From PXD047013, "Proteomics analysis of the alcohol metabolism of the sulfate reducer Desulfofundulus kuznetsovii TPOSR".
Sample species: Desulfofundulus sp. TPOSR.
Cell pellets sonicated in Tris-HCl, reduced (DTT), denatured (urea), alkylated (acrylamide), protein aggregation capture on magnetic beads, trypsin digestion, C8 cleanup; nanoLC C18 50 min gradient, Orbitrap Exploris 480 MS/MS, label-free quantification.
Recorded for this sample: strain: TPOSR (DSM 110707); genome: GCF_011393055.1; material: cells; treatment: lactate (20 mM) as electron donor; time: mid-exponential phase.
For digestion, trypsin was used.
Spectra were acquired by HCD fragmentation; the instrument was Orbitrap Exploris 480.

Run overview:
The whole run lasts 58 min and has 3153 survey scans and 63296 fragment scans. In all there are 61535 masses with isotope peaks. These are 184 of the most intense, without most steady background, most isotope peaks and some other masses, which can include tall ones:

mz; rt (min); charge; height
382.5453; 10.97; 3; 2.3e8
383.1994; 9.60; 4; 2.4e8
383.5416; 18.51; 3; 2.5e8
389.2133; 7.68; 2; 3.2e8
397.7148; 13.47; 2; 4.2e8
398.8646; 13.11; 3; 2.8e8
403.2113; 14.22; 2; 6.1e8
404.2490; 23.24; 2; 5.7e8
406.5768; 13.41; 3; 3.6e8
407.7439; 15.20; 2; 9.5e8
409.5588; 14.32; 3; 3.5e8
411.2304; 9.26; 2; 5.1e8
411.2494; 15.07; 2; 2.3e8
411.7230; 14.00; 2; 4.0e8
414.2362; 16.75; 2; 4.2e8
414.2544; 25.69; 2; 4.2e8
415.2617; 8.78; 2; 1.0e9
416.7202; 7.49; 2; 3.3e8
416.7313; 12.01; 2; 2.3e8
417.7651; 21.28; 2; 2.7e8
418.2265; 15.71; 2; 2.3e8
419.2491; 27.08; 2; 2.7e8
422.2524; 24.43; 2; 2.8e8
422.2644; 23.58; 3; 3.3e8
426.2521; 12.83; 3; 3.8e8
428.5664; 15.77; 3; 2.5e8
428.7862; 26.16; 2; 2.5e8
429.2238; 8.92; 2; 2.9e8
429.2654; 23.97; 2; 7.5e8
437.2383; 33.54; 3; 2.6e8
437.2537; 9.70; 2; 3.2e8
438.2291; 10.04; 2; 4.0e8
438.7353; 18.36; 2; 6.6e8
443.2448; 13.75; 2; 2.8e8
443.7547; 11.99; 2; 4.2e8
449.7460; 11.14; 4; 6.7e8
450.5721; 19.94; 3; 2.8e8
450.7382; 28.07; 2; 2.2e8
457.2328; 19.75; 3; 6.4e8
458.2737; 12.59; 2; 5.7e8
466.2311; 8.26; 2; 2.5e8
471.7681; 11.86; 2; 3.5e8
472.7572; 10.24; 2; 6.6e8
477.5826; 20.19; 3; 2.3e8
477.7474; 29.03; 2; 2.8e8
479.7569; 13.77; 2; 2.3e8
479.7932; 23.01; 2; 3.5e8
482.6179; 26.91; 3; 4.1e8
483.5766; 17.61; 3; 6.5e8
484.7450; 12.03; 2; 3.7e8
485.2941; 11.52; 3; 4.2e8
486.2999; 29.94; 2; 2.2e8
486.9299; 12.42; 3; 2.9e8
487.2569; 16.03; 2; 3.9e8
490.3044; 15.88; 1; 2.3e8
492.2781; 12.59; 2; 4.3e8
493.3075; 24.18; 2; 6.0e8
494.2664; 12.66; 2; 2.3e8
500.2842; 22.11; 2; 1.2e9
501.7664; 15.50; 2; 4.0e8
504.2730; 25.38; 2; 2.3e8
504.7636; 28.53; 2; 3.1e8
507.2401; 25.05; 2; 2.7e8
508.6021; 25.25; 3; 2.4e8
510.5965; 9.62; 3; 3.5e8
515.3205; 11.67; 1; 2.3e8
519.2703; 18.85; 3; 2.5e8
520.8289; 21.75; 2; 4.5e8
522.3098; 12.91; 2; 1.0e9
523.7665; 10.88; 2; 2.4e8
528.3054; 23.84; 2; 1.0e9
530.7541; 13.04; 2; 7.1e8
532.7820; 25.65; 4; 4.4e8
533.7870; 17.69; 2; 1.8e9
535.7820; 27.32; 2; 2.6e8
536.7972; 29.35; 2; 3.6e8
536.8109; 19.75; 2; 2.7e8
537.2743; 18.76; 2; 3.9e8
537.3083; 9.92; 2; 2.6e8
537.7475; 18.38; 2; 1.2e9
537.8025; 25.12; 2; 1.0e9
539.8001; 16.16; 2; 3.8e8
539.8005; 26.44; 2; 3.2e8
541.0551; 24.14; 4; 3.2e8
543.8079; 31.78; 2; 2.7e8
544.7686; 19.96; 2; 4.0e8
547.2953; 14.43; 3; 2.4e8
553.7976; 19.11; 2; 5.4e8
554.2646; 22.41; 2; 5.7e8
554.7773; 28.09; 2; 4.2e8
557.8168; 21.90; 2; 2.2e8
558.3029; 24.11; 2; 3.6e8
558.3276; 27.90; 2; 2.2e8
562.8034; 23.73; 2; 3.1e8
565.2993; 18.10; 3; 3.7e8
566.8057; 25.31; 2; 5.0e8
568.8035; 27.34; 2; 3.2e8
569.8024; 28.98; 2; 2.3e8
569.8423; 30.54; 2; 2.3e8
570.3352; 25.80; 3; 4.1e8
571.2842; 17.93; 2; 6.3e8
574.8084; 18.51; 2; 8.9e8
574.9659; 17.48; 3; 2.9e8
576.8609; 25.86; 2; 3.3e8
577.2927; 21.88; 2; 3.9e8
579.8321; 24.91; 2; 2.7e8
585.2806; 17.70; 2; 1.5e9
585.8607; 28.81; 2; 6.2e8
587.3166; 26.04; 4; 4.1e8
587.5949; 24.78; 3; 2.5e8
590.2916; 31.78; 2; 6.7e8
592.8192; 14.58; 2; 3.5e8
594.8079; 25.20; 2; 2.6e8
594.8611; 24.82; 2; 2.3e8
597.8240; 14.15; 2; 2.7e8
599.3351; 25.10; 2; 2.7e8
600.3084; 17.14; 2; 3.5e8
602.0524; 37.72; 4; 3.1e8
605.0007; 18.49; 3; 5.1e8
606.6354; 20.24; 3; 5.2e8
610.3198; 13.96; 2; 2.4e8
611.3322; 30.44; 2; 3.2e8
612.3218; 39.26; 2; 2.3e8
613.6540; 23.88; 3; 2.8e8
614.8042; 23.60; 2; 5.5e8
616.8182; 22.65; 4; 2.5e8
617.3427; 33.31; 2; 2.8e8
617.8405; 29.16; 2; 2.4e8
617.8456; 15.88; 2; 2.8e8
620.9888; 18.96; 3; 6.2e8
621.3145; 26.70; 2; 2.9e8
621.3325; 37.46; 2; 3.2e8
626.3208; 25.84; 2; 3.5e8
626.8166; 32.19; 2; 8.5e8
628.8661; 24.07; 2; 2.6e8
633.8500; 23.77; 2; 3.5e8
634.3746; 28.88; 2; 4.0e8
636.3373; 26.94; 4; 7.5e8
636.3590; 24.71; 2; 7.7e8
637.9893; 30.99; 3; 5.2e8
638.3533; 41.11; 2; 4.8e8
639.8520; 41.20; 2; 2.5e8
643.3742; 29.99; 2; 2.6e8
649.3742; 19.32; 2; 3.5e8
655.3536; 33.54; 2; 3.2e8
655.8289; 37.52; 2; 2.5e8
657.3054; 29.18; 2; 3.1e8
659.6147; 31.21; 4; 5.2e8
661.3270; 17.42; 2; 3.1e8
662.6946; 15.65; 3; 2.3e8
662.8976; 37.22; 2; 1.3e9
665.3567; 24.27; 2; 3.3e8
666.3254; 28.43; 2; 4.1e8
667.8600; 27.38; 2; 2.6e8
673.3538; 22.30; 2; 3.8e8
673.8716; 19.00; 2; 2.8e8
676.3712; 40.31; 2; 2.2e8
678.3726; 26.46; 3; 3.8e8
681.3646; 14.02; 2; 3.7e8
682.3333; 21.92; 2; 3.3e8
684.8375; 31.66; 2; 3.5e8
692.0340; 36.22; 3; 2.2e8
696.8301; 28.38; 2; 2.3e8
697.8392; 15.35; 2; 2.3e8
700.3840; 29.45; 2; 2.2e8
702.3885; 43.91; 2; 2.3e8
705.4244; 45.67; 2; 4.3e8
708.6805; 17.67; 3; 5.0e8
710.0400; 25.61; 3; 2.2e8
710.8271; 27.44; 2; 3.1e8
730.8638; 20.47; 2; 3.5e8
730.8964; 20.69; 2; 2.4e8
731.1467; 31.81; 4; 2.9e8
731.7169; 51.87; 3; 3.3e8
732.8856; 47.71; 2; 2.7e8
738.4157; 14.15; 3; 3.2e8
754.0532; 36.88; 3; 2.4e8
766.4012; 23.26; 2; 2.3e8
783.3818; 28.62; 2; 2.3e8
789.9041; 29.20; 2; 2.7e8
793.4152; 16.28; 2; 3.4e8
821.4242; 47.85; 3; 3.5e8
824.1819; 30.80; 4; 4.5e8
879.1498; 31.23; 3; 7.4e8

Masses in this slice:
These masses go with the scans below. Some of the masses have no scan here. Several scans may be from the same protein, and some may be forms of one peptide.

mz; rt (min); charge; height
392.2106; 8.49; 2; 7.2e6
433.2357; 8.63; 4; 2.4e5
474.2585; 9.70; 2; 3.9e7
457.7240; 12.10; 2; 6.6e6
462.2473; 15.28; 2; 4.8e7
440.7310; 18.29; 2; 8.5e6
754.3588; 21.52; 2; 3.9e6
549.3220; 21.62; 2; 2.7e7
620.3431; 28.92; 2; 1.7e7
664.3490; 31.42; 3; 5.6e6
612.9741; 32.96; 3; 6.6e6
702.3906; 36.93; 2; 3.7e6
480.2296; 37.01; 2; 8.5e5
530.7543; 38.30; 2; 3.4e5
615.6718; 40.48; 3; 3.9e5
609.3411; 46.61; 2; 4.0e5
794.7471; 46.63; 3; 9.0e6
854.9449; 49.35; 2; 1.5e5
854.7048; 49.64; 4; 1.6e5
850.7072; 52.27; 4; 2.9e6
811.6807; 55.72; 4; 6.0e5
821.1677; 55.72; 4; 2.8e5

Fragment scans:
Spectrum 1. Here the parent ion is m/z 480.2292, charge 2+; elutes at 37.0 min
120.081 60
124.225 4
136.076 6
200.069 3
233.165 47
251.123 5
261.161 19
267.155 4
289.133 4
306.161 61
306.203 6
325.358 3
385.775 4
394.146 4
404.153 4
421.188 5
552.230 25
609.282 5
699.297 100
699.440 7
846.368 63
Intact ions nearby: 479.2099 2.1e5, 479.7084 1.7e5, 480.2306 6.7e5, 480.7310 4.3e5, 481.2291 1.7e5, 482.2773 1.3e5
Matched peaks:
120.081,imm F
233.165,a2
261.161,b2
289.133,y2-17
306.161,y2
394.146,int FMD
421.188,y3
552.230,y4
699.297,y5
846.368,y6
ID: IFFMDMR
Confidence: 99%
Source protein: NADPH-dependent glutamate synthase beta chain (SAMN02745219_00786, A0A1M6CWT1, Desulfofundulus thermosubterraneus)

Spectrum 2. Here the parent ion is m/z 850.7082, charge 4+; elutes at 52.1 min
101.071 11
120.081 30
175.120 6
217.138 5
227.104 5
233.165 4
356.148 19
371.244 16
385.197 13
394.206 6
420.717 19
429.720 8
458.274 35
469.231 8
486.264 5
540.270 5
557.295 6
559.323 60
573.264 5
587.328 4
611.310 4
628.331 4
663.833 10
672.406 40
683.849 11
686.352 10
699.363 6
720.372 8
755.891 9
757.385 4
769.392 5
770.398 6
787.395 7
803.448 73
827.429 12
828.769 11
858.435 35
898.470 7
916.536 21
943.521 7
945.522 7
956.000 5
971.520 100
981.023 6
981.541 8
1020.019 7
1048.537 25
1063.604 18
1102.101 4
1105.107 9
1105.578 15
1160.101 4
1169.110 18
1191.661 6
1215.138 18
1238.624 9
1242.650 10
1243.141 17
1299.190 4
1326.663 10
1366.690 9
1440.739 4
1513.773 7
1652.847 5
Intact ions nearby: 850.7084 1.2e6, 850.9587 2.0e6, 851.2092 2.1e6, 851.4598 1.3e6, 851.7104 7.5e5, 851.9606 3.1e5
Matched peaks:
101.071,imm Q
120.081,imm F
175.120,y1
227.104,int PE
356.148,int PEE
371.244,y3
385.197,b7-18^2+
394.206,b7^2+
420.717,b8-18^2+
429.720,b8^2+
458.274,y4
469.231,int LPEE
486.264,b9^2+
540.270,int PEEIA
559.323,y5
573.264,b5
587.328,y10-18^2+
611.310,int PEEIAA
663.833,b12^2+
672.406,y6
686.352,b6
699.363,b20^3+
720.372,b13^2+
755.891,b14^2+
769.392,b7-18
787.395,b7
803.448,y7
828.769,b23^3+
858.435,b8
916.536,y8
943.521,a9
945.522,y17^2+
971.520,b9
981.023,y18^2+
1020.019,b19^2+
1048.537,b20^2+
1063.604,y9
1102.101,y20^2+
1160.101,b22-18^2+
1169.110,b22^2+
1191.661,y10
1215.138,y22^2+
1242.650,b23^2+
1299.190,b24^2+
1326.663,b12
1652.847,b16
ID: RSEAEITALPEEIAAAKEEGIQFIMLTSPVR
Confidence: 99%
Source protein: NADPH-dependent glutamate synthase beta chain (SAMN02745219_00786, A0A1M6CWT1, Desulfofundulus thermosubterraneus)

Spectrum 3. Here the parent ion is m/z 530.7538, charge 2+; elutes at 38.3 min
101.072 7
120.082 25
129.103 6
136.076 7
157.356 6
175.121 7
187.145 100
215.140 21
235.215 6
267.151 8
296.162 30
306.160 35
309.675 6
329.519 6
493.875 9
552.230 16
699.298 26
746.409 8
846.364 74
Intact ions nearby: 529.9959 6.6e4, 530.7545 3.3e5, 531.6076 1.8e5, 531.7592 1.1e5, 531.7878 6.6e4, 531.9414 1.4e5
Relative to scan 1, this peptide measures about 101.05 Da heavier. Recurring here: scan 1's y2, y4, y5 and y6.
Matched peaks:
120.082,imm F
175.121,y1
187.145,a2
215.140,b2
306.160,y2
552.230,y4
699.298,y5
846.364,y6
ID: TIFFMDMR
Confidence: 99%
Source protein: NADPH-dependent glutamate synthase beta chain (SAMN02745219_00786, A0A1M6CWT1, Desulfofundulus thermosubterraneus)

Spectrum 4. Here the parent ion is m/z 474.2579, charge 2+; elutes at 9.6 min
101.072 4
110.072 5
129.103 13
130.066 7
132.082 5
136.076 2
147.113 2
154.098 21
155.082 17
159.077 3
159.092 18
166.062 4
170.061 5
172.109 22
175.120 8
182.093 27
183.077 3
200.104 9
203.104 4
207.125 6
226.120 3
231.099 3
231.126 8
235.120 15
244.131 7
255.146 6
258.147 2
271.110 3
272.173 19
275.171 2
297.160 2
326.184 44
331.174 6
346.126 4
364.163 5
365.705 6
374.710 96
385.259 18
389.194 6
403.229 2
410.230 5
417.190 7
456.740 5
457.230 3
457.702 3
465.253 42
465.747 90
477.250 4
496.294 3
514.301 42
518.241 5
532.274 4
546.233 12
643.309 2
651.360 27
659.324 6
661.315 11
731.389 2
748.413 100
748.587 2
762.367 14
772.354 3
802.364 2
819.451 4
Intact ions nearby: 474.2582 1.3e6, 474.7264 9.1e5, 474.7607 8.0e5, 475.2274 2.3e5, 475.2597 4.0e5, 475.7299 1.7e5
Matched peaks:
101.072,a1
110.072,imm H
172.109,a2
175.120,y1
182.093,b2-18
183.077,b2-17
200.104,b2
207.125,int PH-28
235.120,int PH
255.146,y2-17
272.173,y2
297.160,b3
326.184,y5^2+
364.163,int PHE
365.705,y6-18^2+
374.710,y6^2+
385.259,y3
410.230,y7^2+
417.190,b4-17
465.253,precursor-18^2+
465.747,precursor-17^2+
477.250,int PHEI
496.294,y4-18
514.301,y4
546.233,b5-17
651.360,y5
659.324,b6-17
731.389,y6-17
748.413,y6
819.451,y7
ID: QAPHEIPR
Confidence: 99%
Source protein: NADPH-dependent glutamate synthase beta chain (SAMN02745219_00786, A0A1M6CWT1, Desulfofundulus thermosubterraneus)

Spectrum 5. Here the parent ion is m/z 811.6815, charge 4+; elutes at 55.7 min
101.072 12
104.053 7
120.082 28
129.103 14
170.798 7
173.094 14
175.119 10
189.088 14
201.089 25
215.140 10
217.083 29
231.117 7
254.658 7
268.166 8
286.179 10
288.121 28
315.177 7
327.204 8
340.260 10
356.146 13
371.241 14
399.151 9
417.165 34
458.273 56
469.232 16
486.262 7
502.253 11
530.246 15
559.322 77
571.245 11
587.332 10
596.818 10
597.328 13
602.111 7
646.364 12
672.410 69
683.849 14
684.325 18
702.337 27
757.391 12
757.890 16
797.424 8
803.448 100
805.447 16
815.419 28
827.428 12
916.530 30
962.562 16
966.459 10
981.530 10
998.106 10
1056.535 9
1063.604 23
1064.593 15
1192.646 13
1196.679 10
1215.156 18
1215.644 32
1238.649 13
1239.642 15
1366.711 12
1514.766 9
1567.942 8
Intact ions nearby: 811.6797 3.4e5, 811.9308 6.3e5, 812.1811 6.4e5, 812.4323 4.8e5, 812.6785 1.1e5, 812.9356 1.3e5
Compared with scan 2, the neutral mass is about 156.11 Da lighter. The peaks in common include that scan's y3, y4, y5, y6, y7, y8, y9 and y22^2+. Shifted by that mass: that scan's b5 to 417.165 (b4 here), b6 to 530.246 (b5 here), b8 to 702.337 (b7 here), b9 to 815.419 (b8 here).
Matched peaks:
101.072,imm Q
104.053,imm M
120.082,imm F
173.094,int TA
175.119,y1
189.088,a2
201.089,int EA
215.140,int IT
217.083,b2
268.166,int ITA-18
286.179,int ITA
288.121,b3
327.204,int IAAA
356.146,int PEE
371.241,y3
399.151,b4-18
417.165,b4
458.273,y4
469.232,int LPEE
502.253,a5
530.246,b5
559.322,y5
587.332,y10-18^2+
672.410,y6
684.325,b7-18
702.337,b7
803.448,y7
815.419,b8
916.530,y8
1063.604,y9
1215.156,y22^2+
ID: SEAEITALPEEIAAAKEEGIQFIMLTSPVR
Confidence: 90%
Source protein: NADPH-dependent glutamate synthase beta chain (SAMN02745219_00786, A0A1M6CWT1, Desulfofundulus thermosubterraneus)

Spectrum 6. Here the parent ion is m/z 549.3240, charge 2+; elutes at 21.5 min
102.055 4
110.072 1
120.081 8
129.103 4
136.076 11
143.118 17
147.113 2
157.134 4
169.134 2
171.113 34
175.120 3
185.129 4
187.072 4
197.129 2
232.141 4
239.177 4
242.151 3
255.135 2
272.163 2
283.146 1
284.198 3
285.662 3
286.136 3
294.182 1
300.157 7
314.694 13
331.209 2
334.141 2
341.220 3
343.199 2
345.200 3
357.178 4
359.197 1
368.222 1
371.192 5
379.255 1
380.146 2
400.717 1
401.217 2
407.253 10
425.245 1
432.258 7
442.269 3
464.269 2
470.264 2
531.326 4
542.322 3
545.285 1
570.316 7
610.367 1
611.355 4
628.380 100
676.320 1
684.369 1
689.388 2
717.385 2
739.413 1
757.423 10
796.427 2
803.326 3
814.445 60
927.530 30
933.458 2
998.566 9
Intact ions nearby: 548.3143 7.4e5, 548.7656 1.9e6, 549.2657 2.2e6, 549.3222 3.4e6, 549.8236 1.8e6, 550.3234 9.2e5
Matched peaks:
102.055,imm E
143.118,a2
157.134,int AL-28
169.134,int PV-28
171.113,b2
175.120,y1
185.129,int AL
187.072,int GE
197.129,int PV
232.141,y2
242.151,int ALG
284.198,b3
300.157,int LGE
314.694,y6^2+
331.209,y3
341.220,b4
371.192,int ALGE
432.258,y4
442.269,a5
464.269,y9^2+
470.264,b5
531.326,y5
610.367,y6-18
611.355,y6-17
628.380,y6
739.413,y7-18
757.423,y7
796.427,y8-18
814.445,y8
927.530,y9
998.566,y10
ID: VALGEPVTVGR
Confidence: 99%
Source protein: NADPH-dependent glutamate synthase beta chain (SAMN02745219_00786, A0A1M6CWT1, Desulfofundulus thermosubterraneus)

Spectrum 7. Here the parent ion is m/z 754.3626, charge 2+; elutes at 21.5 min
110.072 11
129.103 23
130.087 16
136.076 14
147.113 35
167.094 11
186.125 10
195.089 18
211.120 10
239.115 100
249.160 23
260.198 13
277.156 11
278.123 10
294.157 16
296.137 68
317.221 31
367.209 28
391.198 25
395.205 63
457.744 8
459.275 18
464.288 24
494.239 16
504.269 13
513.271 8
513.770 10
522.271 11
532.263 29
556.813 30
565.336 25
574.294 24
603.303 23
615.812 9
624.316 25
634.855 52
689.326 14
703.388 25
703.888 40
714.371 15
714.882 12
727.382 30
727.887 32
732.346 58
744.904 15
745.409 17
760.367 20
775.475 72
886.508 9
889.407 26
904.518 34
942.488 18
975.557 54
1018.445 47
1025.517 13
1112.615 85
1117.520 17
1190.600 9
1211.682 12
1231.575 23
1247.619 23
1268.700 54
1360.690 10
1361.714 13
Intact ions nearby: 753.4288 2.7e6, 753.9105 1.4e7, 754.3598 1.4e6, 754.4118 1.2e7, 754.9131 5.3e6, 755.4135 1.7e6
Matched peaks:
136.076,imm Y
249.160,a2
277.156,b2
391.198,b3
459.275,y4
574.294,y5
689.326,y6
760.367,y7
889.407,y8
1018.445,y9
1117.520,y10
1231.575,y11
ID: IYNVEEADN(+0.98)GNLR
Confidence: 98%
Source protein: NADPH-dependent glutamate synthase beta chain (SAMN02745219_00786, A0A1M6CWT1, Desulfofundulus thermosubterraneus)

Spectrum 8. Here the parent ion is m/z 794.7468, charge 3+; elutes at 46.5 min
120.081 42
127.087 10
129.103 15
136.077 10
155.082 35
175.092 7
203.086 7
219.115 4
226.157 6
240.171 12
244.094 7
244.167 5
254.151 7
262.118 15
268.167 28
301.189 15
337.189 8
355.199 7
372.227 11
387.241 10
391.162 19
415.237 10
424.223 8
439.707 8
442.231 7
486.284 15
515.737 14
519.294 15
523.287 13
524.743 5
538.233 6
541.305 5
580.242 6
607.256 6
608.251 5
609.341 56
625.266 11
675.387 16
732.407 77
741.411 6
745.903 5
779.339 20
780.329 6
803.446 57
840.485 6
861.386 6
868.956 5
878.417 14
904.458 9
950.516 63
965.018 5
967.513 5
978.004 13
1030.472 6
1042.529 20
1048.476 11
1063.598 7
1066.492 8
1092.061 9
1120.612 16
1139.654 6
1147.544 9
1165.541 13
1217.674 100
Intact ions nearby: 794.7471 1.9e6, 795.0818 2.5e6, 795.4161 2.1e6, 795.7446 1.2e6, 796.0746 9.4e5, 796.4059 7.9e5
Matched peaks:
120.081,imm F
127.087,int PG-28
129.103,y1-18
155.082,int PG
219.115,int FA
226.157,y2-18
244.094,int NE
244.167,y2
254.151,int PGV
262.118,b2
268.167,int PGI
301.189,y3
355.199,y4-17
372.227,y4
391.162,b3
415.237,int PGIF
442.231,int PGVTS
519.294,y5
538.233,b4
541.305,int PGVTSV
607.256,b5-18
609.341,y13^2+
625.266,b5
675.387,y7
732.407,y8
779.339,b7
803.446,y9
861.386,b8-17
878.417,b8
950.516,y10
1048.476,b10-18
1063.598,y11
1066.492,b10
1120.612,y12
1147.544,b11-18
1217.674,y13
ID: FNEFSPGVTSVPGIFAGGVFAGPK
Confidence: 99%
Source protein: NADPH-dependent glutamate synthase beta chain (SAMN02745219_00786, A0A1M6CWT1, Desulfofundulus thermosubterraneus)

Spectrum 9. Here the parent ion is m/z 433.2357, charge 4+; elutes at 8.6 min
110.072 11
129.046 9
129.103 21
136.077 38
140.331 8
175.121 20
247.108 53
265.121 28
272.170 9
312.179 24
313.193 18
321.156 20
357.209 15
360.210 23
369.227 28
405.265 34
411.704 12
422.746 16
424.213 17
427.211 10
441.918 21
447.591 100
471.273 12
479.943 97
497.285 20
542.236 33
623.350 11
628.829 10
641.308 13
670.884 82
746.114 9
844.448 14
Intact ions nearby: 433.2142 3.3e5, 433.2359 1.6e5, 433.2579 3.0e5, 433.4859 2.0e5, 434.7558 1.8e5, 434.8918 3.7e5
Matched peaks:
110.072,imm H
136.077,imm Y
175.121,y1
265.121,a2
272.170,y2
313.193,y5^2+
360.210,y12^4+
369.227,y3
422.746,y7-17^2+
447.591,y11^3+
471.273,y8-17^2+
479.943,y12^3+
497.285,y4
670.884,y11^2+
ID: EYPPERPVHKQPPR
Confidence: 95%
Source protein: NADPH-dependent glutamate synthase beta chain (SAMN02745219_00786, A0A1M6CWT1, Desulfofundulus thermosubterraneus)

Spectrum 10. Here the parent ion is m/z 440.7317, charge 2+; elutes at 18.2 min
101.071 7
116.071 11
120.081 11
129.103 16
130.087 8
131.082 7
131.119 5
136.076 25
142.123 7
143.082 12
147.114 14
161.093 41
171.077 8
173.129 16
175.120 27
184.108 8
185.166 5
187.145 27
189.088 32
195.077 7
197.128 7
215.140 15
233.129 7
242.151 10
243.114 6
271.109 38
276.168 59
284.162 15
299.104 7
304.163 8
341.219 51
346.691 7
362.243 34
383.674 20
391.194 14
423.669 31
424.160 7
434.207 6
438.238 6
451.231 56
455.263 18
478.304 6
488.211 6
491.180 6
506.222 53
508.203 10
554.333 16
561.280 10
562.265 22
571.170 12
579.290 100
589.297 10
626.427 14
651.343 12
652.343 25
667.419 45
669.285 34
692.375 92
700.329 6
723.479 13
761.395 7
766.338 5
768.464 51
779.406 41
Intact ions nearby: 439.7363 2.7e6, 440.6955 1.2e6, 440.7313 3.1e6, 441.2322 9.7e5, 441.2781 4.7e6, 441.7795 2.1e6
Matched peaks:
101.071,imm Q
120.081,imm F
161.093,a2
171.077,b2-18
175.120,y1
189.088,b2
284.162,b3-18
304.163,y2
346.691,y5^2+
434.207,y3-17
451.231,y3
561.280,y4-18
562.265,y4-17
579.290,y4
692.375,y5
761.395,y6-18
779.406,y6
ID: TSLQFER
Confidence: 50%
Not ruled out: TSIQFER, probability 50%
The sequence fits with Ile and with Leu.
Source protein: NADPH-dependent glutamate synthase beta chain (SAMN02745219_00786, A0A1M6CWT1, Desulfofundulus thermosubterraneus)

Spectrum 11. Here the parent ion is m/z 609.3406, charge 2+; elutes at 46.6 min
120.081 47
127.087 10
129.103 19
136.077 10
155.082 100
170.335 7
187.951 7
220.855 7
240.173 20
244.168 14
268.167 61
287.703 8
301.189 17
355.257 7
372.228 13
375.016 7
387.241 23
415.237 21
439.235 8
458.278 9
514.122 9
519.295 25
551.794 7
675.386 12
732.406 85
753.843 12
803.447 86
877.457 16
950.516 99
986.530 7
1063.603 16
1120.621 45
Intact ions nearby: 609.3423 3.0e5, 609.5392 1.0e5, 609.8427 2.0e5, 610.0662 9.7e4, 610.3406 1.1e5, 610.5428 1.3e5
Compared with scan 8, this peptide measures about 1164.55 Da lighter. The two peak together, so the shorter may have broken off the longer in the ion source. The peaks in common include that scan's y4, y5, y7, y8, y9, y10, y11 and y12.
Matched peaks:
120.081,imm F
127.087,a2
129.103,y1-18
155.082,b2
240.173,a3
244.168,y2
268.167,b3
301.189,y3
372.228,y4
387.241,a4
415.237,b4
519.295,y5
675.386,y7
732.406,y8
803.447,y9
950.516,y10
1063.603,y11
1120.621,y12
ID: PGIFAGGVFAGPK
Confidence: 99%
Source protein: NADPH-dependent glutamate synthase beta chain (SAMN02745219_00786, A0A1M6CWT1, Desulfofundulus thermosubterraneus)

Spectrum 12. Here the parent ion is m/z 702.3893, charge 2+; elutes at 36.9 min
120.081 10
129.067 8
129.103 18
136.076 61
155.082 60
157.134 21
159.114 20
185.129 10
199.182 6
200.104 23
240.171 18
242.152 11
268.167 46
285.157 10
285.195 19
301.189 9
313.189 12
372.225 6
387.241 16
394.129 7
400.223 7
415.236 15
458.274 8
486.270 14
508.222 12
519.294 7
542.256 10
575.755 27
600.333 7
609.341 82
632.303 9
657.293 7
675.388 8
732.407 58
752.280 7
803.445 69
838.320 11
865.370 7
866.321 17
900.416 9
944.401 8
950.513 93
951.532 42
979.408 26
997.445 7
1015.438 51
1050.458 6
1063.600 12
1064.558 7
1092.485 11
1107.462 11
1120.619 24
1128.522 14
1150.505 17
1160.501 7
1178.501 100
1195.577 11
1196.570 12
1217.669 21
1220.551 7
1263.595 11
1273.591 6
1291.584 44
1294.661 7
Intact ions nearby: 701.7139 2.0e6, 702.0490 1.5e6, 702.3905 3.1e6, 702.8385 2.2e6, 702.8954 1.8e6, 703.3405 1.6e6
Against scan 11, this peptide measures about 186.10 Da heavier. Shared peaks include that scan's y4, y5, y7, y8, y9, y10, y11 and y12.
Matched peaks:
120.081,imm F
129.103,y1-18
159.114,a2
268.167,int PGI
285.157,int AGGV
301.189,y3
372.225,y4
415.236,int PGIF
486.270,int PGIFA
519.294,y5
609.341,y13^2+
675.388,y7
732.407,y8
803.445,y9
950.513,y10
1063.600,y11
1120.619,y12
1217.669,y13
ID: SVPGIFAGGVFAGPK
Confidence: 99%
Source protein: NADPH-dependent glutamate synthase beta chain (SAMN02745219_00786, A0A1M6CWT1, Desulfofundulus thermosubterraneus)

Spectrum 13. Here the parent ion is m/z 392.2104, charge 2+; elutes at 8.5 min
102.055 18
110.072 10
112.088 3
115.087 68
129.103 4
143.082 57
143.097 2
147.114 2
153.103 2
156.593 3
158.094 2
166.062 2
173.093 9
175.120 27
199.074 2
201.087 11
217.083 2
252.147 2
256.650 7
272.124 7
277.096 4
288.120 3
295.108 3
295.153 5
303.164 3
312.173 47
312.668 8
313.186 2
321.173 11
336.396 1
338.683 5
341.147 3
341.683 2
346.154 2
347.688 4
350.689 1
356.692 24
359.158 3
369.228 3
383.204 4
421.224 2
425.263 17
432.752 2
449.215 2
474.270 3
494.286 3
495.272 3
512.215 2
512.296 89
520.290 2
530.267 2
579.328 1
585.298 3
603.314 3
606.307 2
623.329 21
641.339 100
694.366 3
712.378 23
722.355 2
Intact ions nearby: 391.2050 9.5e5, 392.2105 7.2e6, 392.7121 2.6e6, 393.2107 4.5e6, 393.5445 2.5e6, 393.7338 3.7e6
Matched peaks:
102.055,imm E
110.072,imm H
112.088,imm R-17
115.087,a2
143.082,b2
158.094,y1-17
173.093,int AE-28
175.120,y1
199.074,int ES-18
201.087,int AE
217.083,int ES
256.650,y4^2+
272.124,b3
288.120,int AES
295.153,y2-17
321.173,y5^2+
341.147,b4-18
347.688,y6-18^2+
356.692,y6^2+
359.158,b4
383.204,precursor-18^2+
425.263,y3
494.286,y4-18
495.272,y4-17
512.296,y4
623.329,y5-18
641.339,y5
694.366,y6-18
712.378,y6
ID: AAESIHR
Confidence: 99%
Source protein: NADPH-dependent glutamate synthase beta chain (SAMN02745219_00786, A0A1M6CWT1, Desulfofundulus thermosubterraneus)

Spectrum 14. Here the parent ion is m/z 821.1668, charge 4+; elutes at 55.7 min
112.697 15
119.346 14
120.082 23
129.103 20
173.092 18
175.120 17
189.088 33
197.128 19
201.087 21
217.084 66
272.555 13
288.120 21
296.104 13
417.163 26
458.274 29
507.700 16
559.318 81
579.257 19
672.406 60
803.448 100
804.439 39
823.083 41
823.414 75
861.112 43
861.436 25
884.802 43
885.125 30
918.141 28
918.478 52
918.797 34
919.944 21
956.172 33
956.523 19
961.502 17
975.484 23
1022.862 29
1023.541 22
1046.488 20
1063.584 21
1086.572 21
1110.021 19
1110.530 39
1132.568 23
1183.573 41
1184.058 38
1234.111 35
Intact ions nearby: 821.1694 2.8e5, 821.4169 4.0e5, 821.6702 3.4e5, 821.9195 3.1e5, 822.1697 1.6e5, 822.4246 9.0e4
Matched peaks:
120.082,imm F
173.092,int TA
175.120,y1
189.088,a2
197.128,int PV
201.087,int EA
217.084,b2
288.120,b3
417.163,b4
458.274,y4
559.318,y5
672.406,y6
803.448,y7
823.083,y22^3+
823.414,y22^3+ iso1
918.141,y25^3+
918.478,y25^3+ iso1
1063.584,y9
1110.021,b21^2+
1110.530,b21^2+ iso1
1183.573,b22^2+
1234.111,y22^2+
ID: SEAEITALPEEIAAAKEEGIQFIMLTSPVR with a calcium ion in place of two protons (+37.947 Da) (unlocalised)
Confidence: 40%
Not ruled out: other, probability 60%
Source protein: NADPH-dependent glutamate synthase beta chain (SAMN02745219_00786, A0A1M6CWT1, Desulfofundulus thermosubterraneus), if the peptide is right

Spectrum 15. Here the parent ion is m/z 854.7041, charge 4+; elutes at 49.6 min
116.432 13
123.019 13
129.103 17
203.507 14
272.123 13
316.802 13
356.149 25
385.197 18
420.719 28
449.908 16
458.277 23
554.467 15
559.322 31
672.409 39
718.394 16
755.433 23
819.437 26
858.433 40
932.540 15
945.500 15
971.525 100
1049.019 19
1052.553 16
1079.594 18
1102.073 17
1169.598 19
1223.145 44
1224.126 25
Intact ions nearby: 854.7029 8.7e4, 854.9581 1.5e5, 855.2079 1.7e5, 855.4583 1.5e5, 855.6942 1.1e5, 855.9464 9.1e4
Relative to scan 2, the neutral mass is about 15.98 Da heavier. Recurring here: that scan's b8, b9, y4, y5 and y6. Shifted by that mass, divided by the ion's charge: that scan's y7 to 819.437, y8 to 932.540, y9 to 1079.594, y22^2+ to 1223.145.
Matched peaks:
356.149,int PEE
385.197,b7-18^2+
420.719,b8-18^2+
458.277,y4
559.322,y5
672.409,y6
819.437,y7
858.433,b8
932.540,y8
971.525,b9
1079.594,y9
1223.145,y22^2+
ID: RSEAEITALPEEIAAAKEEGIQFIM(+15.99)LTSPVR
Confidence: 90%
Source protein: NADPH-dependent glutamate synthase beta chain (SAMN02745219_00786, A0A1M6CWT1, Desulfofundulus thermosubterraneus)

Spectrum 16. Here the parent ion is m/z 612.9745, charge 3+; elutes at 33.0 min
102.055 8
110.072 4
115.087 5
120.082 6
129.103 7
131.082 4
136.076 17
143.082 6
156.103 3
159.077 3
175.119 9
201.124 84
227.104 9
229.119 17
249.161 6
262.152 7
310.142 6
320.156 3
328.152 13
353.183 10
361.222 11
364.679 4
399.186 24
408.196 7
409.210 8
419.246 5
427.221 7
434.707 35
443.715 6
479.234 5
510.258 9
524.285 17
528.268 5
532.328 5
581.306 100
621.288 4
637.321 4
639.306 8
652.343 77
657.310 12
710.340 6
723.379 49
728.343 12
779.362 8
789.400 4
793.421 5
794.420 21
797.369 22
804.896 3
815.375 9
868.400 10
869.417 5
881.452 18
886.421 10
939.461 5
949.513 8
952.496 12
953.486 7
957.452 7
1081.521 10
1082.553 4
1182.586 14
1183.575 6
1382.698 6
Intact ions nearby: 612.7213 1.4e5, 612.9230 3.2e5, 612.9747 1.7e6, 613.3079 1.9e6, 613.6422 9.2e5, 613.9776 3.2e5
Matched peaks:
102.055,imm E
115.087,int AA-28
131.082,int AS-28
136.076,imm Y
143.082,int AA
159.077,int AS
175.119,y1
201.124,a2
227.104,int PE
229.119,b2
262.152,y2
310.142,int PET-18
328.152,int PET
361.222,y3
427.221,int PETV
524.285,y4
528.268,int PETVT
581.306,y5
637.321,b6-18
652.343,y6
657.310,int PETVTE
723.379,y7
794.420,y8
804.896,y16^2+
881.452,y9
952.496,y10
1182.586,y12
1382.698,y14
ID: DIPETVTEASAAAGYVSR
Confidence: 99%
Source protein: NADPH-dependent glutamate synthase beta chain (SAMN02745219_00786, A0A1M6CWT1, Desulfofundulus thermosubterraneus)

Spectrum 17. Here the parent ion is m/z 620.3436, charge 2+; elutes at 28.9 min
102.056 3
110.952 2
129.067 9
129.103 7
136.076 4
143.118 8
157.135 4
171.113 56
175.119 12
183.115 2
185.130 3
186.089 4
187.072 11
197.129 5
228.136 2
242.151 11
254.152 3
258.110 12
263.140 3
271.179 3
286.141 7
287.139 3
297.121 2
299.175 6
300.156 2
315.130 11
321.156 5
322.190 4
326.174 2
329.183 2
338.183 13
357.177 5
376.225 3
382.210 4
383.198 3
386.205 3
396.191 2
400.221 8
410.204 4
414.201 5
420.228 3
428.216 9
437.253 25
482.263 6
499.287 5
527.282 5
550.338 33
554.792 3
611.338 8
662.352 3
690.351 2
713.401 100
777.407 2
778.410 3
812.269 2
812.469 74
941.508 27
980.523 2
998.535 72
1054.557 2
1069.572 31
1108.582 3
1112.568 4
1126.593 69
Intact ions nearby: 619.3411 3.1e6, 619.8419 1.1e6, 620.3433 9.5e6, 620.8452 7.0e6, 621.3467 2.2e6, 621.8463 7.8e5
Matched peaks:
102.056,imm E
129.067,int GA
136.076,imm Y
143.118,a2
171.113,b2
175.119,y1
186.089,int GAG
187.072,int GE
242.151,b3
258.110,int AGE
263.140,int VY
271.179,a4
286.141,int GEV
299.175,b4
315.130,int GAGE
321.156,y2-17
338.183,y2
357.177,int AGEV
376.225,int VYI
400.221,a5
410.204,b5-18
420.228,y3-17
428.216,b5
437.253,y3
499.287,a6
527.282,b6
550.338,y4
554.792,y10-18^2+
611.338,precursor-18^2+
662.352,a7
690.351,b7
713.401,y5
812.469,y6
941.508,y7
980.523,y8-18
998.535,y8
1069.572,y9
1108.582,y10-18
1126.593,y10
ID: LGAGEVYIVYR
Confidence: 99%
Source protein: NADPH-dependent glutamate synthase beta chain (SAMN02745219_00786, A0A1M6CWT1, Desulfofundulus thermosubterraneus)

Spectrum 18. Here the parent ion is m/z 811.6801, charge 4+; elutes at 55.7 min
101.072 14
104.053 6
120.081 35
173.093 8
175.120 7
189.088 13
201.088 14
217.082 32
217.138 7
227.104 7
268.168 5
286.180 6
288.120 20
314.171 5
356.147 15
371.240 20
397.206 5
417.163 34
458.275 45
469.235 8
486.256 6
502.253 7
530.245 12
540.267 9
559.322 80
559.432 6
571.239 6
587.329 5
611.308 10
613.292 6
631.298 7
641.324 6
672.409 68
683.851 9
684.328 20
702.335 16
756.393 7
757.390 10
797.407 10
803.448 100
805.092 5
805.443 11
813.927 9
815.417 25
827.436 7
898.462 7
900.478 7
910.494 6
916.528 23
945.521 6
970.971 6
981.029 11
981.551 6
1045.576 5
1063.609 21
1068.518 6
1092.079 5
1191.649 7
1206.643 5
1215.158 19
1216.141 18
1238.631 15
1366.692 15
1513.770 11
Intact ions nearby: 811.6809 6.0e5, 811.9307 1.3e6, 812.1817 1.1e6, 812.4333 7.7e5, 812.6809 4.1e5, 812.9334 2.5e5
The same precursor as scan 5 and at about the same time. Recurring here: scan 5's y3, y4, y5, y6, y7, y8, y9 and y22^2+.
Matched peaks:
101.072,imm Q
104.053,imm M
120.081,imm F
173.093,int TA
175.120,y1
189.088,a2
201.088,int EA
217.082,b2
227.104,int PE
268.168,int ITA-18
286.180,int ITA
288.120,b3
314.171,int AEI
356.147,int PEE
371.240,y3
417.163,b4
458.275,y4
469.235,int LPEE
502.253,a5
530.245,b5
540.267,int PEEIA
559.322,y5
587.329,y10-18^2+
611.308,int PEEIAA
613.292,b6-18
631.298,b6
672.409,y6
684.328,b7-18
702.335,b7
797.407,b8-18
803.448,y7
815.417,b8
916.528,y8
945.521,y17^2+
981.029,y18^2+
1045.576,y9-18
1063.609,y9
1191.649,y10
1206.643,y22-17^2+
1215.158,y22^2+
ID: SEAEITALPEEIAAAKEEGIQFIMLTSPVR
Confidence: 99%
Source protein: NADPH-dependent glutamate synthase beta chain (SAMN02745219_00786, A0A1M6CWT1, Desulfofundulus thermosubterraneus)

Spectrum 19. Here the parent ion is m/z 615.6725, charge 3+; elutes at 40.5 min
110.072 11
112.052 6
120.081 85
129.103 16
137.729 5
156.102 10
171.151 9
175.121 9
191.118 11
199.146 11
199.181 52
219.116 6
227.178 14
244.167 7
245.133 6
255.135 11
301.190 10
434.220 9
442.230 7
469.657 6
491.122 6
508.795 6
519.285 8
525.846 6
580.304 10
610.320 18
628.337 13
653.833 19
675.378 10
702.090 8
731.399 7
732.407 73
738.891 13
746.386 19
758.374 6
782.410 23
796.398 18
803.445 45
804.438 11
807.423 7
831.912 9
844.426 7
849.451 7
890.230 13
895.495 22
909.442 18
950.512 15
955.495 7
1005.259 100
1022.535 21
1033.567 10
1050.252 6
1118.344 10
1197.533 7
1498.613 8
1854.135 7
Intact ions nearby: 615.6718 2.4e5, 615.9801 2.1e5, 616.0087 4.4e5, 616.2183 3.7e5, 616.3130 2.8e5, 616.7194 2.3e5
Against scan 12, this peptide measures about 441.23 Da heavier. Shared peaks include that scan's y3, y5, y7, y8, y9 and y10.
Matched peaks:
120.081,imm F
129.103,y1-18
244.167,y2
301.190,y3
442.230,b5
519.285,y5
610.320,b7-18
628.337,b7
675.378,y7
732.407,y8
782.410,b9
803.445,y9
895.495,b10
950.512,y10
ID: SPGVTSVPGIFAGGVFAGPK
Confidence: 99%
Source protein: NADPH-dependent glutamate synthase beta chain (SAMN02745219_00786, A0A1M6CWT1, Desulfofundulus thermosubterraneus)

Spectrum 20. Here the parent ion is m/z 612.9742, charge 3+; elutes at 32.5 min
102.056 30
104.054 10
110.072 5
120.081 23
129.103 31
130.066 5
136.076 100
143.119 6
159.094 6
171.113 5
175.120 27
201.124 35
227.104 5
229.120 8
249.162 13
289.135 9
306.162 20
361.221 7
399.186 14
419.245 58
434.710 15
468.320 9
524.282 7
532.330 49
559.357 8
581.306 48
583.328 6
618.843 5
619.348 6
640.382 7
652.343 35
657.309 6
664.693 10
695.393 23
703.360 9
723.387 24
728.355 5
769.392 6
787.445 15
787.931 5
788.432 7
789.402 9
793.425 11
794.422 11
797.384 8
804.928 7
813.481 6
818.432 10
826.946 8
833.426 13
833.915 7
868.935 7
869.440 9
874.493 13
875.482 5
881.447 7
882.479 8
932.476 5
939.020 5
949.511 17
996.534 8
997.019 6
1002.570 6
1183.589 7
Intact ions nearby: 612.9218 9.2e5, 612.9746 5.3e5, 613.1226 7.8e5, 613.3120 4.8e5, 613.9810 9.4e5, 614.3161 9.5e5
Same precursor as scan 16. Shared peaks include scan 16's y1, y3, y4, y5, y6, y7, y8 and y9.
Matched peaks:
102.056,imm E
136.076,imm Y
175.120,y1
201.124,a2
229.120,b2
361.221,y3
524.282,y4
581.306,y5
652.343,y6
657.309,int PETVTE
723.387,y7
794.422,y8
881.447,y9
ID: DIPETVTEASAAAGYVSR
Confidence: 99%
Source protein: NADPH-dependent glutamate synthase beta chain (SAMN02745219_00786, A0A1M6CWT1, Desulfofundulus thermosubterraneus)
Likely also present: VGDRVLFSKYAGNEVKIDDEEYLIMR/5 at m/z 612.72, with y2 306.162, y3 419.245, y4 532.330, b6 640.382, y5 695.393, b7 787.445

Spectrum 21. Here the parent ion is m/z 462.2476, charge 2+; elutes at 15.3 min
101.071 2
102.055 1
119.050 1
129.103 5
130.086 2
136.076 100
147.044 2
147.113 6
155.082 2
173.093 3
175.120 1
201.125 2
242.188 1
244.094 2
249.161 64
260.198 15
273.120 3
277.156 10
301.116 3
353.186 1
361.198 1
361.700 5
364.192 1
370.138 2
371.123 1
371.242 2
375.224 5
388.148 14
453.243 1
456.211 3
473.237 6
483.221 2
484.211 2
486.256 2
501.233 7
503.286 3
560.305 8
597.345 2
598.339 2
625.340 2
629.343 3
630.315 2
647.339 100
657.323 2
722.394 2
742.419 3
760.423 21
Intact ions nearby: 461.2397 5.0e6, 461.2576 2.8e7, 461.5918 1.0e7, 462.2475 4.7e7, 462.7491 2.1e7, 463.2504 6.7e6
Matched peaks:
101.071,imm Q
129.103,y1-18
130.086,y1-17
136.076,imm Y
147.113,y1
201.125,int LS
242.188,y2-18
244.094,int QD
249.161,a2
260.198,y2
273.120,int SGQ
277.156,b2
301.116,int GQD
364.192,b3
375.224,y3
388.148,int SGQD
453.243,precursor-18^2+
486.256,y4-17
503.286,y4
560.305,y5
630.315,y6-17
647.339,y6
742.419,y7-18
760.423,y7
ID: YLSGQDLK
Confidence: 99%
Source protein: NADPH-dependent glutamate synthase beta chain (SAMN02745219_00786, A0A1M6CWT1, Desulfofundulus thermosubterraneus)

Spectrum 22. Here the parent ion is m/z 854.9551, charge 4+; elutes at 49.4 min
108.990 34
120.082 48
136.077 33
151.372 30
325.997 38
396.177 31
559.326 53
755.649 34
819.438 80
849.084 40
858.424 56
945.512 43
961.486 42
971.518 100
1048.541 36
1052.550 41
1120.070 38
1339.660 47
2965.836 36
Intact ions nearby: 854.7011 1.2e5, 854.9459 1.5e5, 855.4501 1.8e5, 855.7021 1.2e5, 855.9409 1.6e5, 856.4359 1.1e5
Matched peaks:
120.082,imm F
559.326,y5
819.438,y7
858.424,b8
971.518,b9
1048.541,b20^2+
ID: RSEAEITALPEEIAAAKEEGIQFIM(+15.99)LTSPVR via the M+1 peak
Confidence: 60%
Not ruled out: other, probability 40%
Source protein: NADPH-dependent glutamate synthase beta chain (SAMN02745219_00786, A0A1M6CWT1, Desulfofundulus thermosubterraneus), if the peptide is right

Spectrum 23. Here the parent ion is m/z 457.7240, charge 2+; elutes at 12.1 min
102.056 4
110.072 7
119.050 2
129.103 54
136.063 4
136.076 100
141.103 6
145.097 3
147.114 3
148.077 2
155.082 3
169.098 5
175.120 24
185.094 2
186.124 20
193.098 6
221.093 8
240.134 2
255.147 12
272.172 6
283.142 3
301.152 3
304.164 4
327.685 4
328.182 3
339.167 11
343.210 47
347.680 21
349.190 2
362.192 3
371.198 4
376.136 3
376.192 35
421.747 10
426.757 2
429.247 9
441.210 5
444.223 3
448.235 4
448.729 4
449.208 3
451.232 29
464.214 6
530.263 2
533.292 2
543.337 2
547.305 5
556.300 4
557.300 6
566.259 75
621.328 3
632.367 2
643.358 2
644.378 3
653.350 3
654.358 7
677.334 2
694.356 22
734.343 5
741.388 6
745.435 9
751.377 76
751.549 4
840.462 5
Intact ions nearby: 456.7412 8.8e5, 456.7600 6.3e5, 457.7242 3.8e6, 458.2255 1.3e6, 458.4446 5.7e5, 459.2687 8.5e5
Matched peaks:
102.056,imm E
136.076,imm Y
175.120,y1
186.124,int GK
193.098,a2
221.093,b2
301.152,int GKD
304.164,y2
339.167,y5-17^2+
347.680,y5^2+
349.190,b3
376.192,y6^2+
449.208,precursor-17^2+
451.232,y3
464.214,b4
566.259,y4
677.334,y5-17
694.356,y5
734.343,y6-17
751.377,y6
ID: YGKDFER
Confidence: 99%
Source protein: NADPH-dependent glutamate synthase beta chain (SAMN02745219_00786, A0A1M6CWT1, Desulfofundulus thermosubterraneus)

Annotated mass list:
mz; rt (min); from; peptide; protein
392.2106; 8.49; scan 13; AAESIHR; NADPH-dependent glutamate synthase beta chain (A0A1M6CWT1)
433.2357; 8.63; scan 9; EYPPERPVHKQPPR; NADPH-dependent glutamate synthase beta chain (A0A1M6CWT1)
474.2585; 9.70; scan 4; QAPHEIPR; NADPH-dependent glutamate synthase beta chain (A0A1M6CWT1)
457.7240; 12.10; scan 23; YGKDFER; NADPH-dependent glutamate synthase beta chain (A0A1M6CWT1)
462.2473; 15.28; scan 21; YLSGQDLK; NADPH-dependent glutamate synthase beta chain (A0A1M6CWT1)
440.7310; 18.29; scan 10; TSLQFER (I or L uncertain); NADPH-dependent glutamate synthase beta chain (A0A1M6CWT1)
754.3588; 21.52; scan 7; IYNVEEADN(+0.98)GNLR; NADPH-dependent glutamate synthase beta chain (A0A1M6CWT1)
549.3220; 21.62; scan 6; VALGEPVTVGR; NADPH-dependent glutamate synthase beta chain (A0A1M6CWT1)
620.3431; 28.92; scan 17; LGAGEVYIVYR; NADPH-dependent glutamate synthase beta chain (A0A1M6CWT1)
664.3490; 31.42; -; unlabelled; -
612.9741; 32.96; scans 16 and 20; DIPETVTEASAAAGYVSR; NADPH-dependent glutamate synthase beta chain (A0A1M6CWT1)
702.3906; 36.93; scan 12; SVPGIFAGGVFAGPK; NADPH-dependent glutamate synthase beta chain (A0A1M6CWT1)
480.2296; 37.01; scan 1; IFFMDMR; NADPH-dependent glutamate synthase beta chain (A0A1M6CWT1)
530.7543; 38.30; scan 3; TIFFMDMR; NADPH-dependent glutamate synthase beta chain (A0A1M6CWT1)
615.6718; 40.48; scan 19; SPGVTSVPGIFAGGVFAGPK; NADPH-dependent glutamate synthase beta chain (A0A1M6CWT1)
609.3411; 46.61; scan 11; PGIFAGGVFAGPK; NADPH-dependent glutamate synthase beta chain (A0A1M6CWT1)
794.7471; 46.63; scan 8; FNEFSPGVTSVPGIFAGGVFAGPK; NADPH-dependent glutamate synthase beta chain (A0A1M6CWT1)
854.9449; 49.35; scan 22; RSEAEITALPEEIAAAKEEGIQFIM(+15.99)LTSPVR via the M+1 peak (uncertain); NADPH-dependent glutamate synthase beta chain (A0A1M6CWT1), if the peptide is right
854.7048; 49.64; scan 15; RSEAEITALPEEIAAAKEEGIQFIM(+15.99)LTSPVR; NADPH-dependent glutamate synthase beta chain (A0A1M6CWT1)
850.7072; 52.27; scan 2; RSEAEITALPEEIAAAKEEGIQFIMLTSPVR; NADPH-dependent glutamate synthase beta chain (A0A1M6CWT1)
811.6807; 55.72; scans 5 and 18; SEAEITALPEEIAAAKEEGIQFIMLTSPVR; NADPH-dependent glutamate synthase beta chain (A0A1M6CWT1)
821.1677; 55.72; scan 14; SEAEITALPEEIAAAKEEGIQFIMLTSPVR with a calcium ion in place of two protons (+37.947 Da); the site is not settled (only a guess); NADPH-dependent glutamate synthase beta chain (A0A1M6CWT1), if the peptide is right

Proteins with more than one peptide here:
- Scans 1, 2, 3, 4, 5, 6, 7, 8, 9, 10, 11, 12, 13, 15, 16, 17, 18, 19, 20, 21 and 23: 18 peptides of NADPH-dependent glutamate synthase beta chain (SAMN02745219_00786, A0A1M6CWT1, Desulfofundulus thermosubterraneus). These scans cover residues 372-382, 403-444, 548-562, 579-586, 687-693, 761-768, 770-776, 794-806, 855-896 and 910-923 of its 1176 residues. Scans 14 and 22 may belong here too.